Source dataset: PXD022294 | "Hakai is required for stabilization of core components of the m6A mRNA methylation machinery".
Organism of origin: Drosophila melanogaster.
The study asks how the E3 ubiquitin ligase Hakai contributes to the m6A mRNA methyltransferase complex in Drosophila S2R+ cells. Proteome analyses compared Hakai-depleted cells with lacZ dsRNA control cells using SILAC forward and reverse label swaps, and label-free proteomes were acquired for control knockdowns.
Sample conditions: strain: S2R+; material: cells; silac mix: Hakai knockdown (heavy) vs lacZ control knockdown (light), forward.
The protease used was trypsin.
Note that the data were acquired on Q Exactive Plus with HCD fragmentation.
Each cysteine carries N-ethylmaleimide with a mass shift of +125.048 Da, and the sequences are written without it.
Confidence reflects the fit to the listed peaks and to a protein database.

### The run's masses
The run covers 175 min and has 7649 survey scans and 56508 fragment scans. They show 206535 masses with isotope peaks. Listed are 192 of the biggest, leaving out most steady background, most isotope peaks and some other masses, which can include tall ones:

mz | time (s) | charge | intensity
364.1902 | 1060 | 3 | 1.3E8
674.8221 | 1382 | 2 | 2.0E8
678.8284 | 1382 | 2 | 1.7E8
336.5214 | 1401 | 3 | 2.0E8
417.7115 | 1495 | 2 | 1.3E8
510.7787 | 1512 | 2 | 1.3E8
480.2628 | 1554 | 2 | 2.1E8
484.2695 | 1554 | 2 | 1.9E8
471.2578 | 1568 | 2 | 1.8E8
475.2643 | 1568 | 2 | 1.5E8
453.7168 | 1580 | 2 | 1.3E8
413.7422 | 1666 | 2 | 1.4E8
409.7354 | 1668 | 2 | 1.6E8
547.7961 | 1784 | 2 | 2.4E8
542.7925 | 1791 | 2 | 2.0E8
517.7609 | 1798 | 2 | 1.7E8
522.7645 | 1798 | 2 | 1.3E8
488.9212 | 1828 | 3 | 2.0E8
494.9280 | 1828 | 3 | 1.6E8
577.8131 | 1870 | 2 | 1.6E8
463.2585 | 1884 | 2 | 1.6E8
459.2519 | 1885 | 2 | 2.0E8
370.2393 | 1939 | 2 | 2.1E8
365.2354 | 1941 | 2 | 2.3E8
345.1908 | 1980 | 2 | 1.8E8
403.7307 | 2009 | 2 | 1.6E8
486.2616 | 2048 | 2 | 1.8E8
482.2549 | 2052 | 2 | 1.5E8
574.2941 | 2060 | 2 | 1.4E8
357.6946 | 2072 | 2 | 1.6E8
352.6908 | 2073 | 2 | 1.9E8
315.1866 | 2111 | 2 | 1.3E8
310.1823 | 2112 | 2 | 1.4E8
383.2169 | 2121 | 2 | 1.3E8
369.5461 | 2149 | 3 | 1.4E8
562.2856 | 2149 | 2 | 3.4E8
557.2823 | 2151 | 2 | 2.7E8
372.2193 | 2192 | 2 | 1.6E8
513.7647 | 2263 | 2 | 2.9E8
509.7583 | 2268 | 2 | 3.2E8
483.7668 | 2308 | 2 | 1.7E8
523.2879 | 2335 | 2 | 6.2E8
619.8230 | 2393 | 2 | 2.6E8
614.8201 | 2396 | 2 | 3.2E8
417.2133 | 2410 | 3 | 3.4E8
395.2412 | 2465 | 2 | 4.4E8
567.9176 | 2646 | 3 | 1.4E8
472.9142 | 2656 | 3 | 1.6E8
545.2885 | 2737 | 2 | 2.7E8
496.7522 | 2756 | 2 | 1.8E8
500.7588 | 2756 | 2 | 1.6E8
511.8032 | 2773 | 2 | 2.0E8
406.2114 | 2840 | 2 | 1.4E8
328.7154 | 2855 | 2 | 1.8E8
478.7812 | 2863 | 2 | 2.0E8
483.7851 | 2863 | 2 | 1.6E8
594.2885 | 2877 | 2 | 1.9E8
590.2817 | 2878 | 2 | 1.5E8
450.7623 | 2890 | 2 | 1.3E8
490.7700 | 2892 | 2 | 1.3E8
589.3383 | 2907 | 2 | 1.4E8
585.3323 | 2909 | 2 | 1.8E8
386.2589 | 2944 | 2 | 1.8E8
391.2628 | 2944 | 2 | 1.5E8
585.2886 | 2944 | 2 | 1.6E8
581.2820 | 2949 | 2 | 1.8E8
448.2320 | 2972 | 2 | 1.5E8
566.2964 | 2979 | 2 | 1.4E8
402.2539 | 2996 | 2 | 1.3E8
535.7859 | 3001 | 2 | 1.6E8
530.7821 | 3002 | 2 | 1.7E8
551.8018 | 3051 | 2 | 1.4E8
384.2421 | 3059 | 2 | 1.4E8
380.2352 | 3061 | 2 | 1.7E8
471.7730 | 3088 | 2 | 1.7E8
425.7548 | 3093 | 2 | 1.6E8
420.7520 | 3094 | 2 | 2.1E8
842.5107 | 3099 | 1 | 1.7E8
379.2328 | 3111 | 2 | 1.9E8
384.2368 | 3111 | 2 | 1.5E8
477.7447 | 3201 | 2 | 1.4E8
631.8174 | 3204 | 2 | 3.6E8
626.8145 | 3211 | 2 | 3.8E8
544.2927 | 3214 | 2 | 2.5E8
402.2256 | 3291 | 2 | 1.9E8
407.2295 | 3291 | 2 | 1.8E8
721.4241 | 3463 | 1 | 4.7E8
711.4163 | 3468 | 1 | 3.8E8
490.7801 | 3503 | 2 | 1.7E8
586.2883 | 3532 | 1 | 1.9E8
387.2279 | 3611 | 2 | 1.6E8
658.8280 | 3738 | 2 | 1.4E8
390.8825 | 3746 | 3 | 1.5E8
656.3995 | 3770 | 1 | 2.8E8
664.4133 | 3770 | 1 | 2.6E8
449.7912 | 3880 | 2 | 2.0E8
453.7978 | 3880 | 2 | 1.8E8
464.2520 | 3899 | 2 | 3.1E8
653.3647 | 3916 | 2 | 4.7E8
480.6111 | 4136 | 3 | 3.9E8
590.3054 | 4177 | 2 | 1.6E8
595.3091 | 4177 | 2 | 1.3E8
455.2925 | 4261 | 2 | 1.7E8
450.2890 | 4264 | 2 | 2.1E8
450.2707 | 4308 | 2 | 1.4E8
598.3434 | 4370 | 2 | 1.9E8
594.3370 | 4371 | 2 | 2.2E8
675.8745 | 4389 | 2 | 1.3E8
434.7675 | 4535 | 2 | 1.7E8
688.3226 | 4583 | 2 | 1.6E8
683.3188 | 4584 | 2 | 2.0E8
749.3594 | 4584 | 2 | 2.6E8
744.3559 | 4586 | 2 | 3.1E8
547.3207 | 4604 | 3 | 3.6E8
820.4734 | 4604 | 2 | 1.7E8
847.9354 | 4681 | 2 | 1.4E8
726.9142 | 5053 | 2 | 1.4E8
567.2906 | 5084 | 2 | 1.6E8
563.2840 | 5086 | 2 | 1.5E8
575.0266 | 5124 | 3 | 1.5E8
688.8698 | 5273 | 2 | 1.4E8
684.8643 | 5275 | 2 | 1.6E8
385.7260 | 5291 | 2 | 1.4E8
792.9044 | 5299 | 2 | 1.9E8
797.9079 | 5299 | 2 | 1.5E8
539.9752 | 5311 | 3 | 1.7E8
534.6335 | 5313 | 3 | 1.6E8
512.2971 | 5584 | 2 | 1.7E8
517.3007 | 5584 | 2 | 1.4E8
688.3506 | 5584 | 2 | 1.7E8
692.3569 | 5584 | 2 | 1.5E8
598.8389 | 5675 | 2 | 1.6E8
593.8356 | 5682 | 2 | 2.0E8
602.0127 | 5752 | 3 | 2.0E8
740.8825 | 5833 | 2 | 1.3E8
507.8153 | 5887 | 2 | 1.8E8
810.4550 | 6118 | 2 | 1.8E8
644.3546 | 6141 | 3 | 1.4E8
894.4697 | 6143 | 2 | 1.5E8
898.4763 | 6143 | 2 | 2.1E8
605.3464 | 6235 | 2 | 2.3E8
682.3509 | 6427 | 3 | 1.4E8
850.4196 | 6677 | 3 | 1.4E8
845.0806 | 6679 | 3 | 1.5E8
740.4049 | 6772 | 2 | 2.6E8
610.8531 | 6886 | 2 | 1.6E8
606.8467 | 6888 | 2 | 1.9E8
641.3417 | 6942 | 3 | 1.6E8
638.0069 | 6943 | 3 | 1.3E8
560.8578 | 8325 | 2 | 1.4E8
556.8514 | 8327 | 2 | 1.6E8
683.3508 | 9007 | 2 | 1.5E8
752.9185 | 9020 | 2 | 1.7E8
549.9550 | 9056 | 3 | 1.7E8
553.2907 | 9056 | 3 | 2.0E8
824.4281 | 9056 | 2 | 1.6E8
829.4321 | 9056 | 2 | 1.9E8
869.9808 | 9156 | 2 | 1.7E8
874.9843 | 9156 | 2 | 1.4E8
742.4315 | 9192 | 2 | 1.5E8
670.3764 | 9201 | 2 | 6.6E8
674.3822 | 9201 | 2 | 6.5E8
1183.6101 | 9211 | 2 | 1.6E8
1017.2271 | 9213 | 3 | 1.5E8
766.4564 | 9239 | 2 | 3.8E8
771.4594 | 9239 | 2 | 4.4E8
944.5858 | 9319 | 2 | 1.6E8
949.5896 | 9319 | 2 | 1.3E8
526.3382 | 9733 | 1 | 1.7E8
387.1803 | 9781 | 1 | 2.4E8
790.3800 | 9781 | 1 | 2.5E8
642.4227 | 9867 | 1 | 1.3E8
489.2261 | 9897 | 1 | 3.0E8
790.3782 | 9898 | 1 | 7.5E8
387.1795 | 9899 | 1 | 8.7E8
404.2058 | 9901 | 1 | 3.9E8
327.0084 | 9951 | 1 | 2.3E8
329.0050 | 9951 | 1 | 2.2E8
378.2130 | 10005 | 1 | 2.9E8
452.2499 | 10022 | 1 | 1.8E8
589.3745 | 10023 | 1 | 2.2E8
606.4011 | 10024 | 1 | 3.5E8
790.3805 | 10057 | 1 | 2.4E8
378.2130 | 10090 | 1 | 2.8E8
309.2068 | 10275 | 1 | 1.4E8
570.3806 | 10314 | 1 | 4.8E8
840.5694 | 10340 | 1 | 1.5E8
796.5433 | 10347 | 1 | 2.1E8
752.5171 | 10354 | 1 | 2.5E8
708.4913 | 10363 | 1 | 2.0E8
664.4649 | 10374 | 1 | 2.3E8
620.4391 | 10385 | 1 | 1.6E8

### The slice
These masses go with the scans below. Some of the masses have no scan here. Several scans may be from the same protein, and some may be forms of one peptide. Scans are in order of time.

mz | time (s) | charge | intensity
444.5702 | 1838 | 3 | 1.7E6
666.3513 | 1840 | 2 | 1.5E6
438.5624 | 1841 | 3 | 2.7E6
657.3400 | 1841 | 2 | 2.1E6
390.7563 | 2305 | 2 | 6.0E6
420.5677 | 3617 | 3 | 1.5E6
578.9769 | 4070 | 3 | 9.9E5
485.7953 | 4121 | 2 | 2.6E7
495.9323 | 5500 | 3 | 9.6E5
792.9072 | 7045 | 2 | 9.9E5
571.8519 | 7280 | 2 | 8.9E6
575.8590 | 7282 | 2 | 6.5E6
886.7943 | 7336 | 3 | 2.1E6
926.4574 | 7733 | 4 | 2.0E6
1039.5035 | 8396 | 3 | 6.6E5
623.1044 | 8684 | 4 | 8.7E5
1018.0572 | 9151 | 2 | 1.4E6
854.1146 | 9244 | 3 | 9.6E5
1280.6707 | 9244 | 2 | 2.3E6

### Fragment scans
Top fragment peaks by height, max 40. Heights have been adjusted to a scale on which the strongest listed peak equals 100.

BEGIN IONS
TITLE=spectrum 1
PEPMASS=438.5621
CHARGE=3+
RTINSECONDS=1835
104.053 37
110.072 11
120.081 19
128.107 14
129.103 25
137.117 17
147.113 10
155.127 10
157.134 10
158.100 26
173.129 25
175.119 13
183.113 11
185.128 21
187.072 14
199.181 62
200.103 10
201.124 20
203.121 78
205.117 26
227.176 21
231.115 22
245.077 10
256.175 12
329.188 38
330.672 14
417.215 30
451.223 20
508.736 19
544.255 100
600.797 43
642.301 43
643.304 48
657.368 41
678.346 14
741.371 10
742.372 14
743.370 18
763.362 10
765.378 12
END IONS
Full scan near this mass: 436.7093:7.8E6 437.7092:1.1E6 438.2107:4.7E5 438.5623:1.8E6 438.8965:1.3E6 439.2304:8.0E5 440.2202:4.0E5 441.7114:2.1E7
Peptide: ILADEDPEKQR (very high, 99%)
From: PAT complex subunit CCDC47 (Dmel\CG17593, Q9VQR9)
Ion assignments: 175.119 = y1; 657.368 = y5; 329.188 = y5²⁺; 451.223 = y7²⁺; 508.736 = y8²⁺; 544.255 = y9²⁺; 600.797 = y10²⁺; 227.176 = b2; 199.181 = a2

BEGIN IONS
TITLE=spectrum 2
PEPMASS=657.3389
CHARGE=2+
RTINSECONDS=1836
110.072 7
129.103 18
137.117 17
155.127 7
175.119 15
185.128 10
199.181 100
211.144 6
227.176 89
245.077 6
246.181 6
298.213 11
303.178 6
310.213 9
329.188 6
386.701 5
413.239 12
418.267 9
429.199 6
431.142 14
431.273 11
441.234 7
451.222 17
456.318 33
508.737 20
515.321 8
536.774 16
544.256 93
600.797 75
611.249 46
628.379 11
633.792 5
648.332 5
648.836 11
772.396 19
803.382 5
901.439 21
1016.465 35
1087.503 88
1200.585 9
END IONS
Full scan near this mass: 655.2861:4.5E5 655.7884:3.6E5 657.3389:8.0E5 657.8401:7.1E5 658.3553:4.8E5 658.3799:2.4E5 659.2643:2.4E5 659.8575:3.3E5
The same neutral mass as scan 1, in a different charge state and at about the same time. The peaks in common include that scan's b2, y1, y5²⁺, y7²⁺, y8²⁺, y9²⁺ and y10²⁺.
Peptide: ILADEDPEKQR (very high, 99%)
From: PAT complex subunit CCDC47 (Dmel\CG17593, Q9VQR9)
Ion assignments: 175.119 = y1; 303.178 = y2; 431.273 = y3; 329.188 = y5²⁺; 772.396 = y6; 386.701 = y6²⁺; 901.439 = y7; 451.222 = y7²⁺; 1016.465 = y8; 508.737 = y8²⁺; 1087.503 = y9; 544.256 = y9²⁺; 1200.585 = y10; 600.797 = y10²⁺; 227.176 = b2; 298.213 = b3; 413.239 = b4; 199.181 = a2; 648.332 = parent-H2O²⁺; 185.128 = LA internal; 245.077 = DE internal; 429.199 = LADE internal; 431.142 = ADED internal

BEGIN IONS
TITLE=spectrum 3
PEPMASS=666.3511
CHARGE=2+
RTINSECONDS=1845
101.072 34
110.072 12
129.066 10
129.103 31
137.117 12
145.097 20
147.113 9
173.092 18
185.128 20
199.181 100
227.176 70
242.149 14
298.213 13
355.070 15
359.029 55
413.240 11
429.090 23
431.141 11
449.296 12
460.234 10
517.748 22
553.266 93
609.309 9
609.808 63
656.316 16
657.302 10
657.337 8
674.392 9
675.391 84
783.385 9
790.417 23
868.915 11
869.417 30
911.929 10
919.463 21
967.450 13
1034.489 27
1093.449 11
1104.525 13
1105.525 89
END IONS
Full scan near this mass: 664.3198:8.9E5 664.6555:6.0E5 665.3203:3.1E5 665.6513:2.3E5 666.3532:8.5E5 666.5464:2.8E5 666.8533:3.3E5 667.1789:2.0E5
Compared with scan 1, this peptide measures about 18.02 Da heavier. The peaks in common include that scan's b2. Shifted by that mass, divided by the ion's charge: that scan's y5 to 675.391, y7²⁺ to 460.234, y8²⁺ to 517.748, y9²⁺ to 553.266, y10²⁺ to 609.808.
Peptide: ILADEDPEK[+8.0142]QR[+10.0083] (very high, 99%)
From: PAT complex subunit CCDC47 (Dmel\CG17593, Q9VQR9)
Ion assignments: 185.128 = y1; 449.296 = y3; 675.391 = y5; 790.417 = y6; 919.463 = y7; 460.234 = y7²⁺; 1034.489 = y8; 517.748 = y8²⁺; 1105.525 = y9; 553.266 = y9²⁺; 609.808 = y10²⁺; 227.176 = b2; 298.213 = b3; 413.240 = b4; 199.181 = a2; 431.141 = ADED internal; 101.072 = immonium Q

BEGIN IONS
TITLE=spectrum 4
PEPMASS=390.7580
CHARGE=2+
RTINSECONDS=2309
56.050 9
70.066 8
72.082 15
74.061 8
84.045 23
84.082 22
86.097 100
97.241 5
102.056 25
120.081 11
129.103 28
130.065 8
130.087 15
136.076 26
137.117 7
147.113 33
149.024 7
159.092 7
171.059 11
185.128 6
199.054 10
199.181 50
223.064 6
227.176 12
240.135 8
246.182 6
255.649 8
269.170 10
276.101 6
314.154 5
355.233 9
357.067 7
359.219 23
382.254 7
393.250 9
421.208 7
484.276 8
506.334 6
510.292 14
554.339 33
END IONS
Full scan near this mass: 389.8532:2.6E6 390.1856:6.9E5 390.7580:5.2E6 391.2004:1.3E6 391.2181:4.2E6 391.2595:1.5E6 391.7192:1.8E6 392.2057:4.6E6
Peptide: unassigned

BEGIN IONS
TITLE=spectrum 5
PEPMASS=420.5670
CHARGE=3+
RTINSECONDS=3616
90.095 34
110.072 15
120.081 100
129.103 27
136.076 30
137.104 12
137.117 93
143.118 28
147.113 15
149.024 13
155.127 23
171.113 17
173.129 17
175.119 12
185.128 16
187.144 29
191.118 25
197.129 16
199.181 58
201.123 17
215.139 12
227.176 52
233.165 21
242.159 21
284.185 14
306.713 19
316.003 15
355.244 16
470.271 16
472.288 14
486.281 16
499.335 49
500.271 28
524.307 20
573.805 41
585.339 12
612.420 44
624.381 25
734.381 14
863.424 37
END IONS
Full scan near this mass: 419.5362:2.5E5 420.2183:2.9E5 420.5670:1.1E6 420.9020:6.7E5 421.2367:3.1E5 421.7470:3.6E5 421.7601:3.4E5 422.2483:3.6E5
Peptide: LFK[+8.0142]EYTDLSK[+8.0142] (very high, 99%)
From: PAT complex subunit CCDC47 (Dmel\CG17593, Q9VQR9)
Ion assignments: 155.127 = y1; 242.159 = y2; 355.244 = y3; 470.271 = y4; 734.381 = y6; 863.424 = y7; 500.271 = y8²⁺; 573.805 = y9²⁺; 137.117 = y1-H2O; 233.165 = a2; 120.081 = immonium F; 136.076 = immonium Y

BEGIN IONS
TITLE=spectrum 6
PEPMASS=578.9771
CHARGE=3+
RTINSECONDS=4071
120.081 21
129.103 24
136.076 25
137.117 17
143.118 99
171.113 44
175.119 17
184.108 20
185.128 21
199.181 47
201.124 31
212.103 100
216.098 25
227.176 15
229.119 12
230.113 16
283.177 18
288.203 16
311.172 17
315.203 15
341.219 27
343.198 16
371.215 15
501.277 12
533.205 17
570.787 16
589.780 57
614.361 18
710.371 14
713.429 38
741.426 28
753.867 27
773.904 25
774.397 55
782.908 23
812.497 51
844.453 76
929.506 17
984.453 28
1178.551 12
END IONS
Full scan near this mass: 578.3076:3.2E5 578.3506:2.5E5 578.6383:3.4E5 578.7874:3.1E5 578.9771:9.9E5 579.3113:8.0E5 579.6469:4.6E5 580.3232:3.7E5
Peptide: AVQQELHSTPNLEIR (high, 90%)
From: GH24245p (Dmel\CG4610, Q9W245)
Ion assignments: 175.119 = y1; 288.203 = y2; 741.426 = y6; 371.215 = y6²⁺; 929.506 = y8; 782.908 = y13²⁺; 171.113 = b2; 710.371 = y12-NH3²⁺; 773.904 = y13-H2O²⁺; 774.397 = y13-NH3²⁺; 143.118 = a2

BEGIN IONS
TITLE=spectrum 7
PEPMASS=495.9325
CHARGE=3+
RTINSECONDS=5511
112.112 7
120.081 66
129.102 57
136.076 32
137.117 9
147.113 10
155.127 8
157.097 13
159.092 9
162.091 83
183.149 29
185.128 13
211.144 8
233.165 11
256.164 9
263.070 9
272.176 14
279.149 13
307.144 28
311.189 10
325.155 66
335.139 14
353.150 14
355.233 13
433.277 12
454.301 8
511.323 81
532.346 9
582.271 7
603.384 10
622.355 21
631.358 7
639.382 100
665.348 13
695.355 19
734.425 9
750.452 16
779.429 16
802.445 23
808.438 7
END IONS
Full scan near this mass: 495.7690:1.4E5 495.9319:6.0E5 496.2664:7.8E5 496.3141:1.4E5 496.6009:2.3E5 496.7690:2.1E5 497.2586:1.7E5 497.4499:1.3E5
Peptide: GVM[+15.9949]DAFVFAVGTKK (high, 90%)
From: PAT complex subunit CCDC47 (Dmel\CG17593, Q9VQR9)
Ion assignments: 147.113 = y1; 433.277 = y4; 532.346 = y5; 603.384 = y6; 750.452 = y7; 665.348 = y12²⁺; 157.097 = b2; 129.102 = a2; 120.081 = immonium F

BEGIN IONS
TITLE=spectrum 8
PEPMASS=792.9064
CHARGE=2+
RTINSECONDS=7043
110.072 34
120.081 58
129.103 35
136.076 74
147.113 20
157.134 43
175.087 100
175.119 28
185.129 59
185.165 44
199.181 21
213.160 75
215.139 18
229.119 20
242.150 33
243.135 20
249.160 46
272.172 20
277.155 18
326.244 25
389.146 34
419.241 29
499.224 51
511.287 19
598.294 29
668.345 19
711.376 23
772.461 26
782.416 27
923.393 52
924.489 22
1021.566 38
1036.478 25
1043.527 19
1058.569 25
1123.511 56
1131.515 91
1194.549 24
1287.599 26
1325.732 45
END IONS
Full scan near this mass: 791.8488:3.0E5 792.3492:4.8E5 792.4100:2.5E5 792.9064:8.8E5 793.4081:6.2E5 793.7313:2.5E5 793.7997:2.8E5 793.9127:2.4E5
Peptide: ALLDENFALVGDDGK[+8.0142] (very high, 99%)
From: PAT complex subunit CCDC47 (Dmel\CG17593, Q9VQR9)
Ion assignments: 499.224 = y5; 598.294 = y6; 711.376 = y7; 782.416 = y8; 1043.527 = y10; 1287.599 = y12; 185.129 = b2; 157.134 = a2; 120.081 = immonium F

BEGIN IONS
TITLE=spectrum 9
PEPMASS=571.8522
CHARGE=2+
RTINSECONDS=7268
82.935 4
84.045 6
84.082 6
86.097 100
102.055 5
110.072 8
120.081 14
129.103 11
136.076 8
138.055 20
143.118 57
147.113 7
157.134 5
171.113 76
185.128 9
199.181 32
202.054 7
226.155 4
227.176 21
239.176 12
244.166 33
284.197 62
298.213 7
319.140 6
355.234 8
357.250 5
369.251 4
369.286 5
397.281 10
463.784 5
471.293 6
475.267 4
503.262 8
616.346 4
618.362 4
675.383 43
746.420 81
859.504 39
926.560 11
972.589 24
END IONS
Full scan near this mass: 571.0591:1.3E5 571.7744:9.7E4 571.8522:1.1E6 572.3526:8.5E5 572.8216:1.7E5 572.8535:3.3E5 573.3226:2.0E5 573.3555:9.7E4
Peptide: AVLLAGFNLPK (very high, 99%)
From: PAT complex subunit CCDC47 (Dmel\CG17593, Q9VQR9)
Ion assignments: 147.113 = y1; 244.166 = y2; 357.250 = y3; 471.293 = y4; 618.362 = y5; 675.383 = y6; 746.420 = y7; 859.504 = y8; 972.589 = y9; 171.113 = b2; 284.197 = b3; 397.281 = b4; 129.103 = y1-H2O; 226.155 = y2-H2O; 143.118 = a2; 369.286 = a4; 157.134 = LA-CO internal; 185.128 = LA internal; 199.181 = LL-CO internal; 227.176 = LL internal; 298.213 = LLA internal; 319.140 = GFN internal; 355.234 = LLAG internal; 84.082 = immonium K-NH3; 86.097 = immonium L/I; 120.081 = immonium F

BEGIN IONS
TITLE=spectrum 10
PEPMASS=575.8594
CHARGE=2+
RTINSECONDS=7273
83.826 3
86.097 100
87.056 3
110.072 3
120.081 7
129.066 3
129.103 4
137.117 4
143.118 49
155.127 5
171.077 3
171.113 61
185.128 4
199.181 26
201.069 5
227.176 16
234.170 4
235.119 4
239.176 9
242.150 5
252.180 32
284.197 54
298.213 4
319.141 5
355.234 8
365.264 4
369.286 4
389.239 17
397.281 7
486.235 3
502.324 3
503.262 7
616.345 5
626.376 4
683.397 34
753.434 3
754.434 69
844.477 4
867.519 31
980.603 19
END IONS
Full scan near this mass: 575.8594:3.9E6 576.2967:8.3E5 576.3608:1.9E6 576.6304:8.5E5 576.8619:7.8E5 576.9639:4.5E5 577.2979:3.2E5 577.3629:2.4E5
Relative to scan 9, the neutral mass is about 8.01 Da heavier. The peaks in common include that scan's b2, b3 and b4. Moved by the same mass: that scan's y1 to 155.127, y2 to 252.180, y3 to 365.264, y5 to 626.376, y6 to 683.397.
Peptide: AVLLAGFNLPK[+8.0142] (very high, 99%)
From: PAT complex subunit CCDC47 (Dmel\CG17593, Q9VQR9)
Ion assignments: 155.127 = y1; 252.180 = y2; 365.264 = y3; 626.376 = y5; 683.397 = y6; 754.434 = y7; 867.519 = y8; 980.603 = y9; 171.113 = b2; 284.197 = b3; 397.281 = b4; 137.117 = y1-H2O; 234.170 = y2-H2O; 143.118 = a2; 369.286 = a4; 129.066 = AG internal; 185.128 = LA internal; 199.181 = LL-CO internal; 227.176 = LL internal; 242.150 = LAG internal; 298.213 = LLA internal; 319.141 = GFN internal; 355.234 = LLAG internal; 86.097 = immonium L/I; 87.056 = immonium N; 120.081 = immonium F

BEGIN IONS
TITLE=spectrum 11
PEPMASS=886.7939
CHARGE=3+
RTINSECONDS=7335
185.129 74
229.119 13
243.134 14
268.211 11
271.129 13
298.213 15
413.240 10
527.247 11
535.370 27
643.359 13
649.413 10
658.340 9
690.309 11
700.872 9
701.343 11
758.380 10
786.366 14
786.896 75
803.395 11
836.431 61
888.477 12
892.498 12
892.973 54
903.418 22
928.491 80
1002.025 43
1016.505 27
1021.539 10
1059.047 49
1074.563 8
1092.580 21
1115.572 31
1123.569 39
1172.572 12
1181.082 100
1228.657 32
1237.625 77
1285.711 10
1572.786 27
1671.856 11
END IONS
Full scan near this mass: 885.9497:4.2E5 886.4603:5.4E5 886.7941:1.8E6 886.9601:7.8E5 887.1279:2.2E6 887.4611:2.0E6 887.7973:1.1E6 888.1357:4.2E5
Against scan 8, this peptide measures about 1073.56 Da heavier. Shared peaks include that scan's b2. Shifted by that mass: that scan's y5 to 1572.786 (y15 here), y6 to 1671.856 (y16 here).
Peptide: ALLDENFALVGDDGK[+8.0142]AENENPGLIK[+8.0142] (very high, 99%)
From: PAT complex subunit CCDC47 (Dmel\CG17593, Q9VQR9)
Ion assignments: 268.211 = y2; 535.370 = y5; 649.413 = y6; 892.498 = y8; 1021.539 = y9; 1092.580 = y10; 1285.711 = y12; 643.359 = y12²⁺; 700.872 = y13²⁺; 758.380 = y14²⁺; 1572.786 = y15; 786.896 = y15²⁺; 1671.856 = y16; 836.431 = y16²⁺; 892.973 = y17²⁺; 928.491 = y18²⁺; 1002.025 = y19²⁺; 1059.047 = y20²⁺; 1123.569 = y21²⁺; 1181.082 = y22²⁺; 1237.625 = y23²⁺; 185.129 = b2; 298.213 = b3; 413.240 = b4; 803.395 = b7; 1074.563 = y10-H2O; 1172.572 = y22-NH3²⁺; 786.366 = b7-NH3; 229.119 = LD internal

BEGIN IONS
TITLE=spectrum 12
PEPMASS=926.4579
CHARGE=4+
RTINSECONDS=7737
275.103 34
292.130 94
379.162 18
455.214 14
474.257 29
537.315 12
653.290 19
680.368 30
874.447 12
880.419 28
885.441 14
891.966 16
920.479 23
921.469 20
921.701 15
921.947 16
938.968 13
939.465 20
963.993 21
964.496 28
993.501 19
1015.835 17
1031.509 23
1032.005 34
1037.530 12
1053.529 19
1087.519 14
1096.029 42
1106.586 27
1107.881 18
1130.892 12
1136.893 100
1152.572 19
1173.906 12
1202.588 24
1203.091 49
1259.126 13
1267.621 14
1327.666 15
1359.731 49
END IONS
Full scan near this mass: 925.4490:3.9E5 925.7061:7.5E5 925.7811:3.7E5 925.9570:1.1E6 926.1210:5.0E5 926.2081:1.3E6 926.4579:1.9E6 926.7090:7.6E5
Peptide: YQSYIDYLHISDQFSGPIQQEEGGTLKQPETK as its M+3 isotope (high, 90%)
From: PAT complex subunit CCDC47 (Dmel\CG17593, Q9VQR9)
Ion assignments: 474.257 = y4; 891.966 = y16²⁺; 920.479 = y17²⁺; 963.993 = y18²⁺; 1037.530 = y19²⁺; 1202.588 = y22²⁺; 1259.126 = y23²⁺; 1327.666 = y24²⁺; 885.441 = y24³⁺; 1015.835 = y27³⁺; 1053.529 = y28³⁺; 1107.881 = y29³⁺; 1136.893 = y30³⁺; 292.130 = b2; 379.162 = b3; 275.103 = b2-NH3; 964.496 = y18²⁺ 13C; 1203.091 = y22²⁺ 13C

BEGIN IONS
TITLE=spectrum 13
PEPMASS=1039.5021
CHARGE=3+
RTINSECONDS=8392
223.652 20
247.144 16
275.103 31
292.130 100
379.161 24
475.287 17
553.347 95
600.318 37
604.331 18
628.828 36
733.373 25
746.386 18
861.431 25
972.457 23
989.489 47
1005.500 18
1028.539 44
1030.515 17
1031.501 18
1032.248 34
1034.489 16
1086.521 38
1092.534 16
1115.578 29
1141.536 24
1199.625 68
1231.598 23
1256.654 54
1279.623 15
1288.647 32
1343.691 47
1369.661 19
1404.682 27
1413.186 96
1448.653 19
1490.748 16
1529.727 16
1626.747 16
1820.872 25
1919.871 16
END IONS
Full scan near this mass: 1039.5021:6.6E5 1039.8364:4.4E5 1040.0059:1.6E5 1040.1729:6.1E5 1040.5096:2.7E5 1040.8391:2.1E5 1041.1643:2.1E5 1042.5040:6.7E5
Peptide: YQSYIDYLHISDQFSGPIQQEEGGTLK (very high, 99%)
From: PAT complex subunit CCDC47 (Dmel\CG17593, Q9VQR9)
Ion assignments: 475.287 = y5; 604.331 = y6; 733.373 = y7; 861.431 = y8; 989.489 = y9; 1199.625 = y11; 600.318 = y11²⁺; 1256.654 = y12; 628.828 = y12²⁺; 1343.691 = y13; 1490.748 = y14; 1820.872 = y17; 1231.598 = y22²⁺; 1369.661 = y24²⁺; 1413.186 = y25²⁺; 292.130 = b2; 379.161 = b3; 1626.747 = b13; 972.457 = y9-NH3; 1404.682 = y25-NH3²⁺; 275.103 = b2-NH3

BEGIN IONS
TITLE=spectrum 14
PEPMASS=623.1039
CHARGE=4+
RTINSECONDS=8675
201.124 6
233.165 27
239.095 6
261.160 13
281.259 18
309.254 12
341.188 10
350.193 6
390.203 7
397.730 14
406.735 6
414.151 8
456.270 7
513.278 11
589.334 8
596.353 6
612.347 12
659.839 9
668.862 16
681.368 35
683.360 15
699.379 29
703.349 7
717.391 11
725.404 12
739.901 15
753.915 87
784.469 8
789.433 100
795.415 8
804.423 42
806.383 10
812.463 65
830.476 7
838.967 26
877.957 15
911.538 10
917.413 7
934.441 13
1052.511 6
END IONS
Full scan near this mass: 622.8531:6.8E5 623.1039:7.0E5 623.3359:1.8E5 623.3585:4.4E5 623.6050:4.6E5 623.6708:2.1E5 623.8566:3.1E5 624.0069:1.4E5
Peptide: RQDLVSLVAGLMRPQLDQAHIK as its M+1 isotope (high, 90%)
From: PAT complex subunit CCDC47 (Dmel\CG17593, Q9VQR9)
Ion assignments: 596.353 = y5; 668.862 = y11²⁺; 725.404 = y12²⁺; 753.915 = y13²⁺; 789.433 = y14²⁺; 838.967 = y15²⁺; 513.278 = b4; 612.347 = b5; 699.379 = b6; 350.193 = b6²⁺; 812.463 = b7; 406.735 = b7²⁺; 911.538 = b8; 456.270 = b8²⁺; 681.368 = b6-H2O; 341.188 = b6-H2O²⁺; 397.730 = b7-H2O²⁺; 784.469 = a7; 201.124 = SL internal

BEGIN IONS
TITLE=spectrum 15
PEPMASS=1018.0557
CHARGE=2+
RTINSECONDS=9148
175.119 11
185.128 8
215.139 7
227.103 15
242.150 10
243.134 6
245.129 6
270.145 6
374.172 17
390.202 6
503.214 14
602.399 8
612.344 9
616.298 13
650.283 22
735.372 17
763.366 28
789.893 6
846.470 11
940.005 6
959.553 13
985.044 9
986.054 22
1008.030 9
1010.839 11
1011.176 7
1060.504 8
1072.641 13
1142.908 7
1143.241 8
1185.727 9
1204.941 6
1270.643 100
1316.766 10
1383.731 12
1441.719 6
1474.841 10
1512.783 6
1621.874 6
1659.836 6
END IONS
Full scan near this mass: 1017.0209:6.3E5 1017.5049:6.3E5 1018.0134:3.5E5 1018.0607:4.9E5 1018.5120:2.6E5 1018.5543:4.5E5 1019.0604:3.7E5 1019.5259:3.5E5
Peptide: not identified

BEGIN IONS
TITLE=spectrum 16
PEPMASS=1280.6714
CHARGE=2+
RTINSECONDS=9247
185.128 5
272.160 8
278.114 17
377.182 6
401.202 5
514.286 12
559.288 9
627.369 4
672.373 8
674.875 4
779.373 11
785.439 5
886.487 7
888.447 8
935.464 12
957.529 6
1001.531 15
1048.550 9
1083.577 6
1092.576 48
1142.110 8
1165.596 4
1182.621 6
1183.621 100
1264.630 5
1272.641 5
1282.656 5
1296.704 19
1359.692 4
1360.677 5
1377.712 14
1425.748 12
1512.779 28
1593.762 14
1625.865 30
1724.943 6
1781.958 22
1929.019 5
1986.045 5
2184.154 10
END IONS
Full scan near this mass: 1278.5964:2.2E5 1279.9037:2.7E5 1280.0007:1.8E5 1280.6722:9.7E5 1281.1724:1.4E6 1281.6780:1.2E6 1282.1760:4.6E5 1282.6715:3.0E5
Peptide: YNVPTGFGVLSEIPEATSAILESR[+10.0083] (very high, 99%)
From: PAT complex subunit CCDC47 (Dmel\CG17593, Q9VQR9)
Ion assignments: 185.128 = y1; 272.160 = y2; 401.202 = y3; 514.286 = y4; 627.369 = y5; 785.439 = y7; 886.487 = y8; 957.529 = y9; 1183.621 = y11; 1296.704 = y12; 1425.748 = y13; 1512.779 = y14; 1625.865 = y15; 1724.943 = y16; 1781.958 = y17; 1929.019 = y18; 1986.045 = y19; 2184.154 = y21; 1092.576 = y21²⁺; 1142.110 = y22²⁺; 278.114 = b2; 377.182 = b3; 779.373 = b7; 935.464 = b9; 1048.550 = b10; 1264.630 = b12; 1377.712 = b13; 1083.577 = y21-H2O²⁺; 1359.692 = b13-H2O; 1360.677 = b13-NH3; 559.288 = PTGFGV internal

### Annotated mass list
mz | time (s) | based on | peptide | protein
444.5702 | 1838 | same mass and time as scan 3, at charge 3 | ILADEDPEK[+8.0142]QR[+10.0083] | PAT complex subunit CCDC47 (Q9VQR9)
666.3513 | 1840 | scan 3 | ILADEDPEK[+8.0142]QR[+10.0083] | PAT complex subunit CCDC47 (Q9VQR9)
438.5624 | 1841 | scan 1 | ILADEDPEKQR | PAT complex subunit CCDC47 (Q9VQR9)
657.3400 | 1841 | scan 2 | ILADEDPEKQR | PAT complex subunit CCDC47 (Q9VQR9)
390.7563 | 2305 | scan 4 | no label | -
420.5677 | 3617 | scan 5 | LFK[+8.0142]EYTDLSK[+8.0142] | PAT complex subunit CCDC47 (Q9VQR9)
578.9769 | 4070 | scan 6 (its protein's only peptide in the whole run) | AVQQELHSTPNLEIR | GH24245p (Q9W245) (rests on one peptide)
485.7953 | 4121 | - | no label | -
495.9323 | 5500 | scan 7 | GVM[+15.9949]DAFVFAVGTKK | PAT complex subunit CCDC47 (Q9VQR9)
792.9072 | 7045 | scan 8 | ALLDENFALVGDDGK[+8.0142] | PAT complex subunit CCDC47 (Q9VQR9)
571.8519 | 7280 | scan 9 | AVLLAGFNLPK | PAT complex subunit CCDC47 (Q9VQR9)
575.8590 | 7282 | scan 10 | AVLLAGFNLPK[+8.0142] | PAT complex subunit CCDC47 (Q9VQR9)
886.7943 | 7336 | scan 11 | ALLDENFALVGDDGK[+8.0142]AENENPGLIK[+8.0142] | PAT complex subunit CCDC47 (Q9VQR9)
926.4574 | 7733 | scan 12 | YQSYIDYLHISDQFSGPIQQEEGGTLKQPETK as its M+3 isotope | PAT complex subunit CCDC47 (Q9VQR9)
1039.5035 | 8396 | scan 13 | YQSYIDYLHISDQFSGPIQQEEGGTLK | PAT complex subunit CCDC47 (Q9VQR9)
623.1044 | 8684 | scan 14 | RQDLVSLVAGLMRPQLDQAHIK as its M+1 isotope | PAT complex subunit CCDC47 (Q9VQR9)
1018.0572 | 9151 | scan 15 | no label | -
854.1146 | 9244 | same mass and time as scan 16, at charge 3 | YNVPTGFGVLSEIPEATSAILESR[+10.0083] | PAT complex subunit CCDC47 (Q9VQR9)
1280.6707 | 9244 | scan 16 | YNVPTGFGVLSEIPEATSAILESR[+10.0083] | PAT complex subunit CCDC47 (Q9VQR9)

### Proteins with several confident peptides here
- Scans 1, 2, 3, 5, 7, 8, 9, 10, 11, 12, 13, 14 and 16: 10 peptides of PAT complex subunit CCDC47 (Dmel\CG17593, Q9VQR9). These scans cover residues 177-201, 229-250, 256-269, 274-283, 295-318, 326-368 and 440-450 of its 476 residues.